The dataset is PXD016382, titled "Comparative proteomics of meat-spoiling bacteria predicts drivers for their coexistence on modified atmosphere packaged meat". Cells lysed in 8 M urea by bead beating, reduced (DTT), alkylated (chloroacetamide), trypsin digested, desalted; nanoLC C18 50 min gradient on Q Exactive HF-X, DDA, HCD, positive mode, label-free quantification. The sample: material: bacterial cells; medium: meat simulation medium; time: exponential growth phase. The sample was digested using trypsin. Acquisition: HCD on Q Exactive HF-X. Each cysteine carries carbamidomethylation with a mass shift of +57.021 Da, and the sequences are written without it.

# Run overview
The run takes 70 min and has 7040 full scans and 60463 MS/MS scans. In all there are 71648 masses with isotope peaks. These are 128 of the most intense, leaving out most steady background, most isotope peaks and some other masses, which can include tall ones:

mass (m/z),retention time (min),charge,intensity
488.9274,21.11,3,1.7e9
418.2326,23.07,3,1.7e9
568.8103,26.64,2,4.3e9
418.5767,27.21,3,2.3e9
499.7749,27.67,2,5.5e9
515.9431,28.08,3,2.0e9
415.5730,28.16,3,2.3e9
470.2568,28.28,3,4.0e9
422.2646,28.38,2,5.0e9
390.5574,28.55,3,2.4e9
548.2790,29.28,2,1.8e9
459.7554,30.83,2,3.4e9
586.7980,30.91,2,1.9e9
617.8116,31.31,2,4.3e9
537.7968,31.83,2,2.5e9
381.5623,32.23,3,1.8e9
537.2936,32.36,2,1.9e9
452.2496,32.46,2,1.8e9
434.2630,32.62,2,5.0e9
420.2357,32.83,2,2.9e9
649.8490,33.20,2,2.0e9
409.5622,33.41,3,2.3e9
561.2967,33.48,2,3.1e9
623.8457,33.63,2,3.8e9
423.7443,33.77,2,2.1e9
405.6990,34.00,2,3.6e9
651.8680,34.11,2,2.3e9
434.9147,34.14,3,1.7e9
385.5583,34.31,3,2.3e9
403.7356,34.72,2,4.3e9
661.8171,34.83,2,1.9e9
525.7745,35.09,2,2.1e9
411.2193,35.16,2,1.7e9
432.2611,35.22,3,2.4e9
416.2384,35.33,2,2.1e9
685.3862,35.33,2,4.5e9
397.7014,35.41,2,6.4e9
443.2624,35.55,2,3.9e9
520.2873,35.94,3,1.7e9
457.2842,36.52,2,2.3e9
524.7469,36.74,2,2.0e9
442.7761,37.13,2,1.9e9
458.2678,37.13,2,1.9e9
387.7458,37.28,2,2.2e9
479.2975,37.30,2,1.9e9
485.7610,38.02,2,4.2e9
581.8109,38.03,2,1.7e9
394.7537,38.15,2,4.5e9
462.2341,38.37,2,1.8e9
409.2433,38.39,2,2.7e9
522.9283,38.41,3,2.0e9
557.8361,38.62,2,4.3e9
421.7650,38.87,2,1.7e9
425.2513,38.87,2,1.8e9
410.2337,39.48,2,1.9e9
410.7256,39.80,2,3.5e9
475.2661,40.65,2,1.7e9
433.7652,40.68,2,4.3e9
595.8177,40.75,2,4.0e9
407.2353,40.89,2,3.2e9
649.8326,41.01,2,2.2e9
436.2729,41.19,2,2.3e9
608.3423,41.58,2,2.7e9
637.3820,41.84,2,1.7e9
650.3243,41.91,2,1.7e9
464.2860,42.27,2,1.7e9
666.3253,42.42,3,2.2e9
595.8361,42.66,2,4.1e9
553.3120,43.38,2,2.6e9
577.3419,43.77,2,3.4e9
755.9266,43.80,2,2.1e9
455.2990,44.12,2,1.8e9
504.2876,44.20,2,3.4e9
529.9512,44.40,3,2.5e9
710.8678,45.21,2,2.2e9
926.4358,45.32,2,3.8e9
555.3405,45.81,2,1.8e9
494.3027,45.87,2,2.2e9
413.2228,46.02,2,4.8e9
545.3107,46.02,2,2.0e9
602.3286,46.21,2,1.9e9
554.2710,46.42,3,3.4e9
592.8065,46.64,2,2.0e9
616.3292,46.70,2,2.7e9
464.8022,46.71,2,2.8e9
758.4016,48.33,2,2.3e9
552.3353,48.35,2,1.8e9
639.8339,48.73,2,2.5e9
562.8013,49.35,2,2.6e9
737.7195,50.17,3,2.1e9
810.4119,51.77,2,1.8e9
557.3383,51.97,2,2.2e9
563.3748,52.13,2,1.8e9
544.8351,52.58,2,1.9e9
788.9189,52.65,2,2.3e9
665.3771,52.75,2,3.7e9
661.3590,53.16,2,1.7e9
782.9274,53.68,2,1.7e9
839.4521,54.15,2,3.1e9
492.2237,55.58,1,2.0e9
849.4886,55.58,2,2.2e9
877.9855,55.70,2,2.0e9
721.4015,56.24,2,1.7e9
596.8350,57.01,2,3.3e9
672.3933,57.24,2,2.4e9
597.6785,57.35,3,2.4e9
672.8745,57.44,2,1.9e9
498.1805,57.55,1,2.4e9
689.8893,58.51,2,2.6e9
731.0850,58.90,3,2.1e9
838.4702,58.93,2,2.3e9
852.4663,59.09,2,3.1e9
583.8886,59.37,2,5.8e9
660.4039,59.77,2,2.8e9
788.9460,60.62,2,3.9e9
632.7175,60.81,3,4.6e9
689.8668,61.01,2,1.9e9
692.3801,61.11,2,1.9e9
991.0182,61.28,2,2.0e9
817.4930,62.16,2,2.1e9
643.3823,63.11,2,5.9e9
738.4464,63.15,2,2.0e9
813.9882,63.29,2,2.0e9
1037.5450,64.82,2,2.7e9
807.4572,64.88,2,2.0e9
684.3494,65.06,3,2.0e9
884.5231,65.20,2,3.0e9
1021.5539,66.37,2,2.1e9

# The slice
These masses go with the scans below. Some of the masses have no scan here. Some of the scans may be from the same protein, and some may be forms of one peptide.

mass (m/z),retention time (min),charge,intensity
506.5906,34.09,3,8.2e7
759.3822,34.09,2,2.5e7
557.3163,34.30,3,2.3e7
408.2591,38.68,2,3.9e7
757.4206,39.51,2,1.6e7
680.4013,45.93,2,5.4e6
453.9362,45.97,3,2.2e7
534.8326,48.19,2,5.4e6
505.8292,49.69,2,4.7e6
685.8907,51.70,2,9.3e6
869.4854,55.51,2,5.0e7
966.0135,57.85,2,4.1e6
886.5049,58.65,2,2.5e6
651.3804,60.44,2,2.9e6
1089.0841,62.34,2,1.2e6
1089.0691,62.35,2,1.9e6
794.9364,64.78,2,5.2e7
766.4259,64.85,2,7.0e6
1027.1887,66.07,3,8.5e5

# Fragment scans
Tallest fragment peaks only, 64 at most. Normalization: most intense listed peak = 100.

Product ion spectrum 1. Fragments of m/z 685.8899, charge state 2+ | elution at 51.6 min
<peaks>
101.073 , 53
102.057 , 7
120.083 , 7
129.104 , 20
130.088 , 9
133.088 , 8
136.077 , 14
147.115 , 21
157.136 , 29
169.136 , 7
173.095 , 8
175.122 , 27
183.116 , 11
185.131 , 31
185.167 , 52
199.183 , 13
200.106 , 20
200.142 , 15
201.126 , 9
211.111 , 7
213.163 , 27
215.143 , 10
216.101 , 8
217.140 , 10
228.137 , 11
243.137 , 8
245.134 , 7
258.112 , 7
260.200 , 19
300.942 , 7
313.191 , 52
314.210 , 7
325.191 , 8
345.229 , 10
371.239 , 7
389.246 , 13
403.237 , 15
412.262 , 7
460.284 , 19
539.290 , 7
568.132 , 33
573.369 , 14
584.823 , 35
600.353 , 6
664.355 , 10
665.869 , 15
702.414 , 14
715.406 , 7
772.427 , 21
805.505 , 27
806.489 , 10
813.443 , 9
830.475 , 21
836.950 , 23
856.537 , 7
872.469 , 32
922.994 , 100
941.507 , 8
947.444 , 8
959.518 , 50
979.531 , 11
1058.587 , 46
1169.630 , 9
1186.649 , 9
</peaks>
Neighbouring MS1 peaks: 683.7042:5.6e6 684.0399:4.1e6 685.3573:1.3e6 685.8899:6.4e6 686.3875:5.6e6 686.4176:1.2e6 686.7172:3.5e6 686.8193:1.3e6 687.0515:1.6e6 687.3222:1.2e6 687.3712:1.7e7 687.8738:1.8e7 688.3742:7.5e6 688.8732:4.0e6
Labelled peaks:
101.07: immonium Q
102.06: immonium E
129.10: y1-H2O
130.09: y1-NH3
147.12: y1
157.14: a2
185.13: b2
260.20: y2
313.19: b3
371.24: y3-H2O
389.25: y3
412.26: b4
460.28: y4
573.37: y5
584.82: y10-H2O^2
702.41: y6
813.44: y7-NH3
830.48: y7
941.51: y8-H2O
959.52: y8
1058.59: y9
1169.63: y10-NH3
1186.65: y10
ID: LAQVEQELAELK (99%)
Source protein: DUF2339 domain-containing protein (CNY62_11200, A0A1D2LCT5)

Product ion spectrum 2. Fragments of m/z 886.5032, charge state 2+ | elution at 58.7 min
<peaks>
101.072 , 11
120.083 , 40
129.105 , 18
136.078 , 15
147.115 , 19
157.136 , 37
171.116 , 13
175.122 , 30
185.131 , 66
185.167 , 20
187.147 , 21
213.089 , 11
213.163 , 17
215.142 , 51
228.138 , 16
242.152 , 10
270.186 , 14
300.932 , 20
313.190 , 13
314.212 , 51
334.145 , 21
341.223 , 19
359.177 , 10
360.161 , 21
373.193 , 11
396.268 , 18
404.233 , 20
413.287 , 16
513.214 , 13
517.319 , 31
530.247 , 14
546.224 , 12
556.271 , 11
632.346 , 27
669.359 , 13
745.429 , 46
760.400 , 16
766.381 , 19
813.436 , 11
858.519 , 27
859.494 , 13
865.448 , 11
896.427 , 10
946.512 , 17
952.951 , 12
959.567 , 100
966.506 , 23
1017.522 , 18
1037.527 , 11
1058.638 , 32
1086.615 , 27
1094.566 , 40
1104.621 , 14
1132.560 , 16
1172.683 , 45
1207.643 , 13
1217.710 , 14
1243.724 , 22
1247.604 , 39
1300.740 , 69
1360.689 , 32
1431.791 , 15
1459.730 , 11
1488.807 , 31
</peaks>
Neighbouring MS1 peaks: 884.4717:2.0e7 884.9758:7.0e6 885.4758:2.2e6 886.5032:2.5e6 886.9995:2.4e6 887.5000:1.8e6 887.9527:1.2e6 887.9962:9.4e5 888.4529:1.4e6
Labelled peaks:
157.14: a2
171.12: internal-AV
175.12: y1
185.13: b2
187.15: internal-TI-CO
215.14: internal-TI
228.14: internal-AVG
314.21: internal-VTI
341.22: b4
404.23: y4
517.32: y5
632.35: y6
745.43: y7
813.44: b9
858.52: y8
959.57: y9
1058.64: y10
1172.68: y11
1243.72: y12
1300.74: y13
1431.79: y14
1488.81: y15
ID: IAVGMGANVTILDISAAR (99%)
Source protein: Alanine dehydrogenase (ald, A0A1D2KR64)

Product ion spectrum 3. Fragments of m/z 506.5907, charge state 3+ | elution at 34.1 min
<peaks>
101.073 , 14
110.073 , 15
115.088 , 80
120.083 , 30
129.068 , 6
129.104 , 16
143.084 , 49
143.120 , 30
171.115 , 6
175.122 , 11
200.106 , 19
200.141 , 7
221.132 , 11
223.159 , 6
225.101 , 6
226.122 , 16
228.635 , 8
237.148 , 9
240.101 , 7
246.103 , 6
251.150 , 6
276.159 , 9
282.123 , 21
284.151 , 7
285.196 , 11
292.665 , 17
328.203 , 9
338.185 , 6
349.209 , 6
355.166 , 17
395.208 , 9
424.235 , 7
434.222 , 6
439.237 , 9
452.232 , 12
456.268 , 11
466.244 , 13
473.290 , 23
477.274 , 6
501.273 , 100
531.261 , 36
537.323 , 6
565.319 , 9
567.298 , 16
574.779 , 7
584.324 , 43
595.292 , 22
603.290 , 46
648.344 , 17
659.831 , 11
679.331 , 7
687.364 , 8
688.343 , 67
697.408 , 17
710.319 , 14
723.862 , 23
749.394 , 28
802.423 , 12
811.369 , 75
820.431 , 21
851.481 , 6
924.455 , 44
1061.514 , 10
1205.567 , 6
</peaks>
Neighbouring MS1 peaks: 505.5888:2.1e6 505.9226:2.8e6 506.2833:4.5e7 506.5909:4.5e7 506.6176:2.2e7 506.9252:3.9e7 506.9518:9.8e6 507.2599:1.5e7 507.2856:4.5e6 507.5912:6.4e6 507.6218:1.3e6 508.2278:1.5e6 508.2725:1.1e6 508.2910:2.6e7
Labelled peaks:
101.07: immonium Q
110.07: immonium H
115.09: a2
129.07: internal-AG
143.08: b2
143.12: internal-GI-CO
171.12: internal-GI
175.12: y1
200.11: b3
225.10: internal-SH
282.12: internal-GSH
338.19: y2
395.21: internal-IGSH
439.24: b6-H2O
466.24: y3
531.26: y8^2
574.78: y9^2
595.29: y4
603.29: y10^2
659.83: y11^2
688.34: y12^2
710.32: y5
723.86: y13^2
811.37: y6
924.46: y7
1061.51: y8
1205.57: y10
ID: AAGIGSHITDEQYR (99%)
Source protein: Alanine dehydrogenase (ald, A0A1D2KR64)

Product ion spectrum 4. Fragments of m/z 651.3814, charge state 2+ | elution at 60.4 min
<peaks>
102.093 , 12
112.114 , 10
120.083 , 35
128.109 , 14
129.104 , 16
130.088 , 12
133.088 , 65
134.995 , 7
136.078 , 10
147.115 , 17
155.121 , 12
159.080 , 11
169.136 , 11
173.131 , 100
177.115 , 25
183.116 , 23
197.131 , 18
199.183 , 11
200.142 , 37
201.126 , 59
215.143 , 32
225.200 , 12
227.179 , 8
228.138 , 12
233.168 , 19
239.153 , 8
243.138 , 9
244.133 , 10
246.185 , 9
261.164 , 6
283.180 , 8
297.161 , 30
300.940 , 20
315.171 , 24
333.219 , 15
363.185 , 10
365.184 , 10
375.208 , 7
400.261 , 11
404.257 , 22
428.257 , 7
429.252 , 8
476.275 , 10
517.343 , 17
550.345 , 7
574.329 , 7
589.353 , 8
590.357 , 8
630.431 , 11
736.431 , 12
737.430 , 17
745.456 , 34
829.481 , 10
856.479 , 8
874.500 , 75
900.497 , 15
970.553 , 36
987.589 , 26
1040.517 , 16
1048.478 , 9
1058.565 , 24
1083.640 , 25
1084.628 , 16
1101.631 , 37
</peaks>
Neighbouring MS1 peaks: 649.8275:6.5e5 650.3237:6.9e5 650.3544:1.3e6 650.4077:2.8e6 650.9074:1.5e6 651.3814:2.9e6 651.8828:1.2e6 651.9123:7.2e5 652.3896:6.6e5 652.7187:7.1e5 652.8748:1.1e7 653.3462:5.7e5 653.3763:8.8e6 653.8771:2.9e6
Labelled peaks:
120.08: immonium F
129.10: y1-H2O
130.09: y1-NH3
147.12: y1
173.13: a2
183.12: b2-H2O
200.14: internal-LN-CO
201.13: b2
215.14: internal-LE-CO
228.14: internal-LN
243.14: internal-LE
297.16: b3-H2O
315.17: b3
400.26: a4
428.26: b4
429.25: y7-NH3^2
745.46: y6
856.48: y7-H2O
874.50: y7
970.55: y8-NH3
987.59: y8
1083.64: y9-H2O
1084.63: y9-NH3
1101.63: y9
ID: SLNLEPFIQLK (90%)
Source protein: Glycosyltransferase (KII88_06705, A0AB35G0J3, Leuconostoc gelidum)

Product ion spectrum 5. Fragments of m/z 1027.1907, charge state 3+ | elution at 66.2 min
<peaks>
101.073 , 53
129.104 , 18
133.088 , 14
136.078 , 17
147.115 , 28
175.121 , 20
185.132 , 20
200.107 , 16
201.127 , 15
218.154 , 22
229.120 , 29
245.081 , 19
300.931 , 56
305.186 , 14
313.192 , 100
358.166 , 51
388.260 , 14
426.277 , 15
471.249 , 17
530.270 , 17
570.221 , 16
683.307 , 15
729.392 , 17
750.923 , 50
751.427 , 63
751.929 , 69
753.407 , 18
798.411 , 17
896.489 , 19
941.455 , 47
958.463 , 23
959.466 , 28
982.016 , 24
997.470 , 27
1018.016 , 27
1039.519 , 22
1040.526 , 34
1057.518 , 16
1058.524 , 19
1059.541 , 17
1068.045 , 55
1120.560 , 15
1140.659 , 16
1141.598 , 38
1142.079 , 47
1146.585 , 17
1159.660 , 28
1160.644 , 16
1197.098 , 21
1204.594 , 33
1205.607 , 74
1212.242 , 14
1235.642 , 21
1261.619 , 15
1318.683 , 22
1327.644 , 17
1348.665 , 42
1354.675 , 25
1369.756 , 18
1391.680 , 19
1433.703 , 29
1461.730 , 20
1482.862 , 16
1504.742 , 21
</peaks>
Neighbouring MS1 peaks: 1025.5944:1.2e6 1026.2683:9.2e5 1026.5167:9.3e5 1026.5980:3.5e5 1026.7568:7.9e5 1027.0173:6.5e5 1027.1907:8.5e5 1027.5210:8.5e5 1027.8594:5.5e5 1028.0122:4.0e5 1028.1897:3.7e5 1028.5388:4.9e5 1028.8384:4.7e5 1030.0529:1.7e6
Labelled peaks:
101.07: immonium Q
129.10: y1-H2O
136.08: immonium Y
147.12: y1
185.13: b2
201.13: y2-NH3
218.15: y2
313.19: b3
358.17: internal-IDE
388.26: y4
426.28: b4
798.41: b7
896.49: y8
982.02: y18^2
1039.52: y19^2
1068.05: y20^2
1141.60: y21^2
1146.59: y10
1197.10: y22-NH3^2
1205.61: y22^2
1261.62: y11
1327.64: y24^2
1348.67: y12
1461.73: y13
ID: LAQIDEQFGN(deam)SLSTLISDSYHIEEAVAK (95%)
Source protein: Alanine dehydrogenase (ald, A0A1D2KR64)

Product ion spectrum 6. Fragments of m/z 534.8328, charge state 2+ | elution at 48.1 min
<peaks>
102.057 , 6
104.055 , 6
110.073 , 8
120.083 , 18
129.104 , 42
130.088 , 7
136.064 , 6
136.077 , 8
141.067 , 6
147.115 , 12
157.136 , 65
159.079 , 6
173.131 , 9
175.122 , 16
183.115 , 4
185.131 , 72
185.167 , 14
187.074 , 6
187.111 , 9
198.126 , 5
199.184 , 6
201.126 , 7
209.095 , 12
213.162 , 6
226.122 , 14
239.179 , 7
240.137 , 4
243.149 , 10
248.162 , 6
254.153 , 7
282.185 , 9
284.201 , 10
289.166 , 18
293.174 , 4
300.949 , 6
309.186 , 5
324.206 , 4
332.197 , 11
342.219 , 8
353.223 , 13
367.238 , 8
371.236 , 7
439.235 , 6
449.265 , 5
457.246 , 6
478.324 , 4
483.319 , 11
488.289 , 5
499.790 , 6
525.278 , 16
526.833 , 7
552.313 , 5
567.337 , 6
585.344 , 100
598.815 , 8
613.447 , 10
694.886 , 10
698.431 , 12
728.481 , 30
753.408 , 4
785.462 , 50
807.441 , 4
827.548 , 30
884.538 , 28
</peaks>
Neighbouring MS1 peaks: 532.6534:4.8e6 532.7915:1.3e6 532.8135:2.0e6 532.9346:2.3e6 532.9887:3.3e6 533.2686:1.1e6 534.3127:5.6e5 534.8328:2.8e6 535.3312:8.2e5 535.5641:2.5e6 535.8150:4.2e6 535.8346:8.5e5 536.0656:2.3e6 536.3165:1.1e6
Labelled peaks:
129.10: y1-H2O
130.09: y1-NH3
147.12: y1
157.14: a2
173.13: internal-SL-CO
183.12: internal-SL-H2O
185.13: b2
185.17: internal-LV-CO
187.11: internal-VS
201.13: internal-SL
213.16: internal-LV
254.15: internal-PGV
284.20: b3
293.17: y6^2
332.20: y3
353.22: b4-H2O
367.24: internal-LPGV
371.24: b4
439.24: internal-PGVGQ
488.29: y5
585.34: y6
698.43: y7
785.46: y8
884.54: y9
ID: ALVSLPGVGQK (99%)
Source protein: Endonuclease III (nth, A0A2X0QIR4)

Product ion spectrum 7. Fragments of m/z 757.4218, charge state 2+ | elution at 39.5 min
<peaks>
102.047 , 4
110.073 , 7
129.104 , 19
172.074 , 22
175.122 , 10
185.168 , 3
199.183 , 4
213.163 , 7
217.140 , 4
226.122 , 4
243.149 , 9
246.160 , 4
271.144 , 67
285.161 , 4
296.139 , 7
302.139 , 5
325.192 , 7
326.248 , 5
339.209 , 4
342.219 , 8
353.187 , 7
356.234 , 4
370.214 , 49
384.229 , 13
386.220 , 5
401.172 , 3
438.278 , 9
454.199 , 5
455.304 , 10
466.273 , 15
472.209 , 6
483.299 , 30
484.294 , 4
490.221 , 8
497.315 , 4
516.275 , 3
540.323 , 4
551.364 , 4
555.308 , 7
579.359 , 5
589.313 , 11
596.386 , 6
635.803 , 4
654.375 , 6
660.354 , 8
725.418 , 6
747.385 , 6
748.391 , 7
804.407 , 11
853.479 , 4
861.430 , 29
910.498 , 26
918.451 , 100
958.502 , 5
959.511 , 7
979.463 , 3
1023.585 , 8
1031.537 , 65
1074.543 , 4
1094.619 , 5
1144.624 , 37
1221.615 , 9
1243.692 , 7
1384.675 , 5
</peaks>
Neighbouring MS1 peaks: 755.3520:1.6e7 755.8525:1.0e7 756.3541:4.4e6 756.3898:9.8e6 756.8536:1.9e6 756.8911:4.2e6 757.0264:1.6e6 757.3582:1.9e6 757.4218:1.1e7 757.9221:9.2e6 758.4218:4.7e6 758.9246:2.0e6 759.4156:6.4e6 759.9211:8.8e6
Labelled peaks:
172.07: b2
175.12: y1
185.17: internal-VI-CO
213.16: internal-VI
243.15: a3
246.16: y2
271.14: b3
285.16: internal-IGGG
326.25: internal-VII
342.22: a4
353.19: b4-NH3
370.21: b4
455.30: a5
466.27: b5-NH3
483.30: b5
516.28: y12^2
579.36: b6-NH3
589.31: y6
596.39: b6
660.35: y7
747.39: y8
804.41: y9
861.43: y10
918.45: y11
1031.54: y12
1144.62: y13
1243.69: y14
ID: GNVVIIGGGSAGTNAAR (98%)
Source protein: Alanine dehydrogenase (ald, A0A1D2KR64)

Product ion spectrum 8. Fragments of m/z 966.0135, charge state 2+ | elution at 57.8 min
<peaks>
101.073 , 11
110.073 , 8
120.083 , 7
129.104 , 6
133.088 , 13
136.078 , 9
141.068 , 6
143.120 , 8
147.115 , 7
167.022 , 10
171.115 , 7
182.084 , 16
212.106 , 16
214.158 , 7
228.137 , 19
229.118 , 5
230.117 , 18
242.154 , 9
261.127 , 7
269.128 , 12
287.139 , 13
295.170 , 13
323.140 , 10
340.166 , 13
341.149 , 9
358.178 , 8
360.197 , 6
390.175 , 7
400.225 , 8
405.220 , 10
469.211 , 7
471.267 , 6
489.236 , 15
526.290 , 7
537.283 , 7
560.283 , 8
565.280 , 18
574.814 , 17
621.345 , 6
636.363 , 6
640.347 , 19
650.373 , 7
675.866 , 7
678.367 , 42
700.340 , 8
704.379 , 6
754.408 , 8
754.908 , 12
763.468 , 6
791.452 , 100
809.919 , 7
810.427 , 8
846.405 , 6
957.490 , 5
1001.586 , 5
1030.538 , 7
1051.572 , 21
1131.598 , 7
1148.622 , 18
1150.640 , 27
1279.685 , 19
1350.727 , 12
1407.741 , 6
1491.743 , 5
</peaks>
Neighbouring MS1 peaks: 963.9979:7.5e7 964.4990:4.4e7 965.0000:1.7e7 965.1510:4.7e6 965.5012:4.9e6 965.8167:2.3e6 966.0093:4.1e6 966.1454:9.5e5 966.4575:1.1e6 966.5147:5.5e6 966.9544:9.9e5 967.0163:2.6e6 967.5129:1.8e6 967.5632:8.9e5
Labelled peaks:
101.07: immonium Q
110.07: immonium H
136.08: immonium Y
143.12: a2
171.12: b2
182.08: y1
212.11: internal-TQ-H2O
214.16: a3
230.12: internal-TQ
242.15: b3
261.13: internal-PY
269.13: internal-GTQ-H2O
287.14: internal-GTQ
295.17: y2
358.18: internal-AGTQ
360.20: internal-PYV
400.23: internal-GTQL
405.22: y3-H2O
526.29: b10^2
537.28: a6
560.28: internal-PYVEA
565.28: b6
640.35: b12^2
650.37: a7
675.87: b13^2
678.37: b7
704.38: b14^2
754.91: b15^2
791.45: b8
809.92: b16-H2O^2
810.43: b16-H2O^2 iso1
1051.57: b10
1150.64: b11
1279.69: b12
1350.73: b13
1407.74: b14
ID: AVADAHLLPYVEAGTQLY (99%)
Source protein: Alanine dehydrogenase (ald, A0A1D2KR64)

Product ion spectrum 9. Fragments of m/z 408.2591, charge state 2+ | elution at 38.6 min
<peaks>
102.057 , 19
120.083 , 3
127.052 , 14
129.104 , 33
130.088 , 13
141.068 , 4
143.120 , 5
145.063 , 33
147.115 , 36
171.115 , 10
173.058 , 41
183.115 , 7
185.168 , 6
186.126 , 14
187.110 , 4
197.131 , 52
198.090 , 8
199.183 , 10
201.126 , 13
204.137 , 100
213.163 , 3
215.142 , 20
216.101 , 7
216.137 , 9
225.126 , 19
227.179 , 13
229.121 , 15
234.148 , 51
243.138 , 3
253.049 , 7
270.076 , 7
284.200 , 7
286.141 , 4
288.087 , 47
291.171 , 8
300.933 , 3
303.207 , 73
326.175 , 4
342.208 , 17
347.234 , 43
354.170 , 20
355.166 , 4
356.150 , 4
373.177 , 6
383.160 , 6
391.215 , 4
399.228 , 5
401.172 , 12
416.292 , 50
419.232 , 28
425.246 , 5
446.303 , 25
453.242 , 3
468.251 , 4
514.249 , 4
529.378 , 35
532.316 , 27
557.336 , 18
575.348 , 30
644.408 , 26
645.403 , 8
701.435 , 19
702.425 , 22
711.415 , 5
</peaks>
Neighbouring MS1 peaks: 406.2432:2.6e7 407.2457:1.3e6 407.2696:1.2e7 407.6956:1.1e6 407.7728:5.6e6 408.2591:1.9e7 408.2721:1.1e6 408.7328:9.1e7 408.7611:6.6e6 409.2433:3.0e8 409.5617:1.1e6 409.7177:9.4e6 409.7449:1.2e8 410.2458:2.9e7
Labelled peaks:
129.10: y1-H2O
130.09: y1-NH3
143.12: a2
147.12: y1
171.12: b2
186.13: y2-H2O
187.11: y2-NH3
198.09: internal-GAS-H2O
204.14: y2
216.10: internal-GAS
284.20: b3
291.17: y3
419.23: y5
532.32: y6
645.40: y7
702.43: y8
ID: LGIIGASGK (98%)
Source protein: NAD(P)-dependent oxidoreductase (BTBSAS_10138, A0A1D2LC33)

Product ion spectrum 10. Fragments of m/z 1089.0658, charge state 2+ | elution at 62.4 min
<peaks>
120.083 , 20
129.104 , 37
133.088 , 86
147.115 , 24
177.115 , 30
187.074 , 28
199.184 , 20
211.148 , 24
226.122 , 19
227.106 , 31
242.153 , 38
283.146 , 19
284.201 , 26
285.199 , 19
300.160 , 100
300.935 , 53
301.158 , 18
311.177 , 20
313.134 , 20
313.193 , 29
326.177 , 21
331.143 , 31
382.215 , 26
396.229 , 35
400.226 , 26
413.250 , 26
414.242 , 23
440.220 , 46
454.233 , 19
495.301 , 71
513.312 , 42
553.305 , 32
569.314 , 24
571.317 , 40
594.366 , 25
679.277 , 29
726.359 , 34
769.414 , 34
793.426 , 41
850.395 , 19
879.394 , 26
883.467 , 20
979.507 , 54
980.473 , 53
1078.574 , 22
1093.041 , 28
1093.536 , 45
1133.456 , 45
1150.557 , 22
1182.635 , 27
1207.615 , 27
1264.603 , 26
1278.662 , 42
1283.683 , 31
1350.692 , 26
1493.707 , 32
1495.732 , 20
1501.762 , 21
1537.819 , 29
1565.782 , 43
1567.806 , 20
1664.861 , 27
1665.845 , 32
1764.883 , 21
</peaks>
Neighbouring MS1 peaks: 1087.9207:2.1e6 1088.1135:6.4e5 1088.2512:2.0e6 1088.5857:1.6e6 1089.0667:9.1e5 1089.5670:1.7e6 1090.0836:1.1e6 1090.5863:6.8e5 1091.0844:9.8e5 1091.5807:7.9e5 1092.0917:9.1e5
Labelled peaks:
129.10: y1-H2O
147.12: y1
242.15: b3
285.20: a4
300.16: internal-AEV
301.16: internal-AGAT
313.19: b4
396.23: b5-H2O
414.24: b5
495.30: b6-H2O
513.31: b6
594.37: b7-H2O
793.43: y7
979.51: y8
1078.57: y9
1207.62: y10
1278.66: y11
1565.78: y14
1664.86: y15
ID: LAGATVVDTAAEVWSAEM(ox)VIK (90%)
Source protein: Alanine dehydrogenase (ald, A0A1D2KR64)

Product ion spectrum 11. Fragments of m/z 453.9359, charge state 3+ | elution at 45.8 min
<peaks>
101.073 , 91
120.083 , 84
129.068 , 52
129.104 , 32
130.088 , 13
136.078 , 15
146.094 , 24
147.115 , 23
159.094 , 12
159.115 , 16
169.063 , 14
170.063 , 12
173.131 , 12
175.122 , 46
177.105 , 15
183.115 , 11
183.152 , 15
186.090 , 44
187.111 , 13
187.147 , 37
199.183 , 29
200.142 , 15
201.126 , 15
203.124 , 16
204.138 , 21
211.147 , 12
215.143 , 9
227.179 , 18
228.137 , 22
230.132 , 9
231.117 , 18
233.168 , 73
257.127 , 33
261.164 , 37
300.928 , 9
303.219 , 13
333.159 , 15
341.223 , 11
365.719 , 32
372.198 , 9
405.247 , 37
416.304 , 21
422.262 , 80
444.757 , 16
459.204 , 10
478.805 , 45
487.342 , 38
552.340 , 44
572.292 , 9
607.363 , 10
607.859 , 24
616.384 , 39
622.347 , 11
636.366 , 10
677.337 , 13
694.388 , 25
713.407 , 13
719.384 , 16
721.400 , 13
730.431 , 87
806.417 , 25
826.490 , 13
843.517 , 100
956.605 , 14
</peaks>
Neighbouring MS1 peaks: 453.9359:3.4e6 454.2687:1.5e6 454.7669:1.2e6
Labelled peaks:
101.07: a2
120.08: immonium F
129.07: b2
175.12: y1
186.09: internal-GQ
199.18: internal-IL-CO
200.14: y3-NH3^2
227.18: internal-IL
228.14: internal-LN
233.17: internal-FI-CO
257.13: b3
261.16: internal-FI
303.22: y2
333.16: internal-GQF
341.22: internal-ILN
365.72: y6^2
416.30: y3
422.26: y7^2
478.81: y8^2
487.34: y4
552.34: y9^2
607.36: y10-H2O^2
607.86: y10-NH3^2
616.38: y5
636.37: y11-NH3^2
713.41: y6-NH3
730.43: y6
826.49: y7-NH3
843.52: y7
956.61: y8
ID: AGQFILNEALKR (99%)
Source protein: NAD(P)-dependent oxidoreductase (BTBSAS_10138, A0A1D2LC33)

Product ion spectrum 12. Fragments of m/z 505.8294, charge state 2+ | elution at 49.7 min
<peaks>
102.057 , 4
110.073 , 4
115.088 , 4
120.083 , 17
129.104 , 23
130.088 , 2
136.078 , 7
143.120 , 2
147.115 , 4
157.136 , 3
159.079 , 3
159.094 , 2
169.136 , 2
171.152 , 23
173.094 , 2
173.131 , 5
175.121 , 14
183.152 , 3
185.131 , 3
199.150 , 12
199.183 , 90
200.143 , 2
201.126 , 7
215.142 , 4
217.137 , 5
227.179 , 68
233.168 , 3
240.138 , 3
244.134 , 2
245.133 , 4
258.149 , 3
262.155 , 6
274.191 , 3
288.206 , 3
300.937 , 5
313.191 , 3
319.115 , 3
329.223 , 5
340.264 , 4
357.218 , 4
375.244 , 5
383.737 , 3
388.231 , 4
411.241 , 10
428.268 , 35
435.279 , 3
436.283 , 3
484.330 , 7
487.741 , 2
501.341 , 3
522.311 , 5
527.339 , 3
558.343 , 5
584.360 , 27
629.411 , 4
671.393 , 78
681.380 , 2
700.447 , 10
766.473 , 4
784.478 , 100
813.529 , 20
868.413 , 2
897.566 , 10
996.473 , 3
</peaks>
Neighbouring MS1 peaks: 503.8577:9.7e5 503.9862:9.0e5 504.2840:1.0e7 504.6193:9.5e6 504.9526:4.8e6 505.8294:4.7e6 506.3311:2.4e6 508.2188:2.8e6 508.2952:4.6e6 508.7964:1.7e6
Labelled peaks:
173.13: internal-LS-CO
175.12: y1
199.18: a2
201.13: internal-LS
227.18: b2
240.14: internal-LSG-H2O
244.13: internal-SGV
258.15: internal-LSG
274.19: y2
340.26: b3
357.22: internal-LSGV
383.74: y8-H2O^2
411.24: y4-NH3
428.27: y4
527.34: y5
584.36: y6
671.39: y7
766.47: y8-H2O
784.48: y8
897.57: y9
ID: ILLSGVPGVR (99%)
Source protein: Alanine dehydrogenase (ald, A0A1D2KR64)

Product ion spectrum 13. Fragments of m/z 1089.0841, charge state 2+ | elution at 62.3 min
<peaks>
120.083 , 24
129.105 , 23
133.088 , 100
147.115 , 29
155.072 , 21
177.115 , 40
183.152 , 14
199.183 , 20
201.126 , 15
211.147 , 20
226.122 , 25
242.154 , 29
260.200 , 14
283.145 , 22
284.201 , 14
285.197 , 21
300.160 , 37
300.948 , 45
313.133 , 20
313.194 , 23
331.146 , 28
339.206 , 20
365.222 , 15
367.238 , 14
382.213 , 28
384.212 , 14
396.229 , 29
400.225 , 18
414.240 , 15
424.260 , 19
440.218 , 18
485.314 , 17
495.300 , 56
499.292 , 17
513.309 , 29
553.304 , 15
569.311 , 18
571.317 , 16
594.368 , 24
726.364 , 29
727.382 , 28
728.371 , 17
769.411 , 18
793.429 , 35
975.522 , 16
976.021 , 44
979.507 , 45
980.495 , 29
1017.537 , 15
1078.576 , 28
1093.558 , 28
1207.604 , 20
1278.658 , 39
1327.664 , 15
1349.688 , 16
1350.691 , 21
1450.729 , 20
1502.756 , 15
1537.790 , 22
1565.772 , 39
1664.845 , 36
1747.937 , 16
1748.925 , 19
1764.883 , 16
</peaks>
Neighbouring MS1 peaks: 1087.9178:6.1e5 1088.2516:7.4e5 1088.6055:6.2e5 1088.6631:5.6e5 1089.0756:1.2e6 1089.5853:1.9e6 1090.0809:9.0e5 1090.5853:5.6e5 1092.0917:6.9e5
Same precursor as scan 10 and at about the same time. Shared peaks include scan 10's y1, y7, y8, y9, y10, y11, y14 and y15.
Labelled peaks:
129.11: y1-H2O
147.12: y1
242.15: b3
260.20: y2
285.20: a4
300.16: internal-AEV
313.19: b4
396.23: b5-H2O
414.24: b5
485.31: a6
495.30: b6-H2O
513.31: b6
594.37: b7-H2O
793.43: y7
979.51: y8
1078.58: y9
1207.60: y10
1278.66: y11
1349.69: y12
1350.69: y12 iso1
1450.73: y13
1565.77: y14
1664.85: y15
ID: LAGATVVDTAAEVWSAEM(ox)VIK (90%)
Source protein: Alanine dehydrogenase (ald, A0A1D2KR64)

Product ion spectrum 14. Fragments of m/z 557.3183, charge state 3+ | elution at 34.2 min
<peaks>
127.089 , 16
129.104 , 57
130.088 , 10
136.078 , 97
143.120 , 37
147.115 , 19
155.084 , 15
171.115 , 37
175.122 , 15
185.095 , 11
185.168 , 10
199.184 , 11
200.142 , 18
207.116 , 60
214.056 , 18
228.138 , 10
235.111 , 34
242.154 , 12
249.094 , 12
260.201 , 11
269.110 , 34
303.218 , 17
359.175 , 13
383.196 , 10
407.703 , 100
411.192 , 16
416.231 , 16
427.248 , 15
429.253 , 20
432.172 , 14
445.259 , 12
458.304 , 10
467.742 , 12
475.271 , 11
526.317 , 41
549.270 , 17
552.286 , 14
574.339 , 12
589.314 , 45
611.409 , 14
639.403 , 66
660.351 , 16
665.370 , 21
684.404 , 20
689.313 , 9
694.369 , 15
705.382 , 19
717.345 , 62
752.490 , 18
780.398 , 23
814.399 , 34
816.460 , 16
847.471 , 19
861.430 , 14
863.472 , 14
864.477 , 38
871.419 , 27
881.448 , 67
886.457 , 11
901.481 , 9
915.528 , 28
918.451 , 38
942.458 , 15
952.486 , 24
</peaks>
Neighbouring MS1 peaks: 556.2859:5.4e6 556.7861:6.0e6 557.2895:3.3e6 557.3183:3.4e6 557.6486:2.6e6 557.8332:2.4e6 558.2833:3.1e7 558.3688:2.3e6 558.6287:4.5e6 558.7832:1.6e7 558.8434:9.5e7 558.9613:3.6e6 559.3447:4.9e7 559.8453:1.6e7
Relative to scan 7, this peptide measures about 156.10 Da heavier. Recurring here: scan 7's y1, y6, y7, y10 and y11. Shifted by that mass: scan 7's b3 to 427.25 (b4 here), b4 to 526.32 (b5 here), b5 to 639.40 (b6 here), b6 to 752.49 (b7 here).
Labelled peaks:
175.12: y1
427.25: b4
526.32: b5
589.31: y6
611.41: a6
639.40: b6
660.35: y7
752.49: b7
861.43: y10
918.45: y11
ID: RGNVVIIGGGSAGTNAAR (90%)
Source protein: Alanine dehydrogenase (ald, A0A1D2KR64)

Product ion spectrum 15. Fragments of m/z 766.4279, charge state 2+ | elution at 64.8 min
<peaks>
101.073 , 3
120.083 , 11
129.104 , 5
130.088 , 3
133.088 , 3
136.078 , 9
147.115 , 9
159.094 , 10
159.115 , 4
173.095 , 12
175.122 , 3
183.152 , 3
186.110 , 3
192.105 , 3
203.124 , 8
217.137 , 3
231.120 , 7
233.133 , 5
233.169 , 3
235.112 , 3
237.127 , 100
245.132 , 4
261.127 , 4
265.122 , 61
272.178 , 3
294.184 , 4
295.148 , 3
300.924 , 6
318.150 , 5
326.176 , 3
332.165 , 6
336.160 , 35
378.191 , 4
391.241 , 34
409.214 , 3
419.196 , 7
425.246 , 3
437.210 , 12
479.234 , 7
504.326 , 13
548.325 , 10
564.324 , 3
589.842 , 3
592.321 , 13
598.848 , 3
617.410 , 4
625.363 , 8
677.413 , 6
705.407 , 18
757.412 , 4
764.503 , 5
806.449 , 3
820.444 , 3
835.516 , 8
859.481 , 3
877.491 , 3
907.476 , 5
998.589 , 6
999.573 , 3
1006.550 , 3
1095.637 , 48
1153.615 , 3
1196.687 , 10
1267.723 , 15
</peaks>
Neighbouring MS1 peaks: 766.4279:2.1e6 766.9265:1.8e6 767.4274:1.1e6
Labelled peaks:
120.08: immonium F
129.10: y1-H2O
130.09: y1-NH3
136.08: immonium Y
147.12: y1
173.10: internal-AT
217.14: internal-PF-CO
233.13: internal-PY-CO
235.11: internal-YA
237.13: a2
245.13: internal-PF
261.13: internal-PY
265.12: b2
294.18: y2
318.15: b3-H2O
332.17: internal-PYA
336.16: b3
391.24: y3
409.21: a4
419.20: b4-H2O
437.21: b4
479.23: internal-PYAF
504.33: y4
548.33: y9^2
589.84: y10-H2O^2
592.32: internal-PYAFL
598.85: y10^2
617.41: y5
625.36: y11-H2O^2
705.41: internal-PYAFLL
757.41: precursor-H2O^2
835.52: y7
998.59: y8
1095.64: y9
1196.69: y10
1267.72: y11
ID: TYATPYAFLLPFK (99%)
Source protein: ATP synthase subunit a (atpB, A0A1D2LBR1)

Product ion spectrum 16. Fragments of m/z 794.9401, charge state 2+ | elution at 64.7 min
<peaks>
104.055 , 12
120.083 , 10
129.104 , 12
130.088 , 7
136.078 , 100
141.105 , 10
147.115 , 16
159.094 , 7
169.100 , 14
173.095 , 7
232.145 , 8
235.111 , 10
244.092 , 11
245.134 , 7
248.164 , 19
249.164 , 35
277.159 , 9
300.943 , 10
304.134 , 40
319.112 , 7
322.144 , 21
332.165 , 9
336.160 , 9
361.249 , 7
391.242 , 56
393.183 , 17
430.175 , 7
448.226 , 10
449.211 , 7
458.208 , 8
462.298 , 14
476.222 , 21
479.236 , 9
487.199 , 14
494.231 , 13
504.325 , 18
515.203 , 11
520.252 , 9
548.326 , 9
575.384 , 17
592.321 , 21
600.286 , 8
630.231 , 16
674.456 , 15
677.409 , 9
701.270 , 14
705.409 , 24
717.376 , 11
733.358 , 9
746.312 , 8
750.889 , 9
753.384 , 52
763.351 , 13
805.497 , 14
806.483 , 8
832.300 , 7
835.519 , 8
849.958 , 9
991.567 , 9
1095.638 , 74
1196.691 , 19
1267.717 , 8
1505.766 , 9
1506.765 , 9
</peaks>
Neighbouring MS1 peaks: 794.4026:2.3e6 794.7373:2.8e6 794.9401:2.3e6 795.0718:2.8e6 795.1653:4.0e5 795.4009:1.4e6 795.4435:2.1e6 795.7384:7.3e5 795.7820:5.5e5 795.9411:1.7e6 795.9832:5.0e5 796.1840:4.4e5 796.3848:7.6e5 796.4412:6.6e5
Compared with scan 15, the neutral mass is about 57.02 Da heavier. The peaks in common include that scan's y1, y3, y4, y7, y9, y9^2, y10 and y11. Shifted by that mass: scan 15's b2 to 322.14 (b3 here), b3 to 393.18 (b4 here), b4 to 494.23 (b5 here).
Labelled peaks:
120.08: immonium F
129.10: y1-H2O
130.09: y1-NH3
136.08: immonium Y
147.12: y1
277.16: y2-NH3
304.13: b3-H2O
322.14: b3
332.17: internal-PYA
336.16: internal-TYA
391.24: y3
393.18: b4
476.22: b5-H2O
479.24: internal-PYAF
494.23: b5
504.33: y4
548.33: y9^2
592.32: internal-PYAFL
705.41: internal-PYAFLL
835.52: y7
1095.64: y9
1196.69: y10
1267.72: y11
ID: GTYATPYAFLLPFK (90%)
Source protein: ATP synthase subunit a (atpB, A0A1D2LBR1)

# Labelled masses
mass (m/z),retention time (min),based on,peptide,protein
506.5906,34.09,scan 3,AAGIGSHITDEQYR,ald
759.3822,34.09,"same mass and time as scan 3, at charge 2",AAGIGSHITDEQYR,ald
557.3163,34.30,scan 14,RGNVVIIGGGSAGTNAAR,ald
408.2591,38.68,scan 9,LGIIGASGK,NAD(P)-dependent oxidoreductase (A0A1D2LC33)
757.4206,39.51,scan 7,GNVVIIGGGSAGTNAAR,ald
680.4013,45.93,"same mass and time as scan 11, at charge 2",AGQFILNEALKR,NAD(P)-dependent oxidoreductase (A0A1D2LC33)
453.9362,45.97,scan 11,AGQFILNEALKR,NAD(P)-dependent oxidoreductase (A0A1D2LC33)
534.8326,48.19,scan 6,ALVSLPGVGQK,nth
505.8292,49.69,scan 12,ILLSGVPGVR,ald
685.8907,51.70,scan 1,LAQVEQELAELK,DUF2339 domain-containing protein (A0A1D2LCT5)
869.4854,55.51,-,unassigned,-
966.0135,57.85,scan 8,AVADAHLLPYVEAGTQLY,ald
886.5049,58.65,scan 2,IAVGMGANVTILDISAAR,ald
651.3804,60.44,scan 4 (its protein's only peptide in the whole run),SLNLEPFIQLK,Glycosyltransferase (A0AB35G0J3) (rests on one peptide)
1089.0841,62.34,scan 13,LAGATVVDTAAEVWSAEM(ox)VIK,ald
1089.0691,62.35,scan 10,LAGATVVDTAAEVWSAEM(ox)VIK,ald
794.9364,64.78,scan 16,GTYATPYAFLLPFK,atpB
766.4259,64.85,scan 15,TYATPYAFLLPFK,atpB
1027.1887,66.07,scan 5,LAQIDEQFGN(deam)SLSTLISDSYHIEEAVAK,ald

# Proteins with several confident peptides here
- Scans 2, 3, 5, 7, 8, 10, 12, 13 and 14: 8 peptides of Alanine dehydrogenase (ald, A0A1D2KR64). These scans cover residues 38-72, 157-230 and 354-371 of its 371 residues.
- Scans 9 and 11: 2 peptides of NAD(P)-dependent oxidoreductase (BTBSAS_10138, A0A1D2LC33). These scans cover residues 3-23 of its 210 residues.
- Scans 15 and 16: 2 peptides of ATP synthase subunit a (atpB, A0A1D2LBR1). These scans cover residues 143-156 of its 238 residues.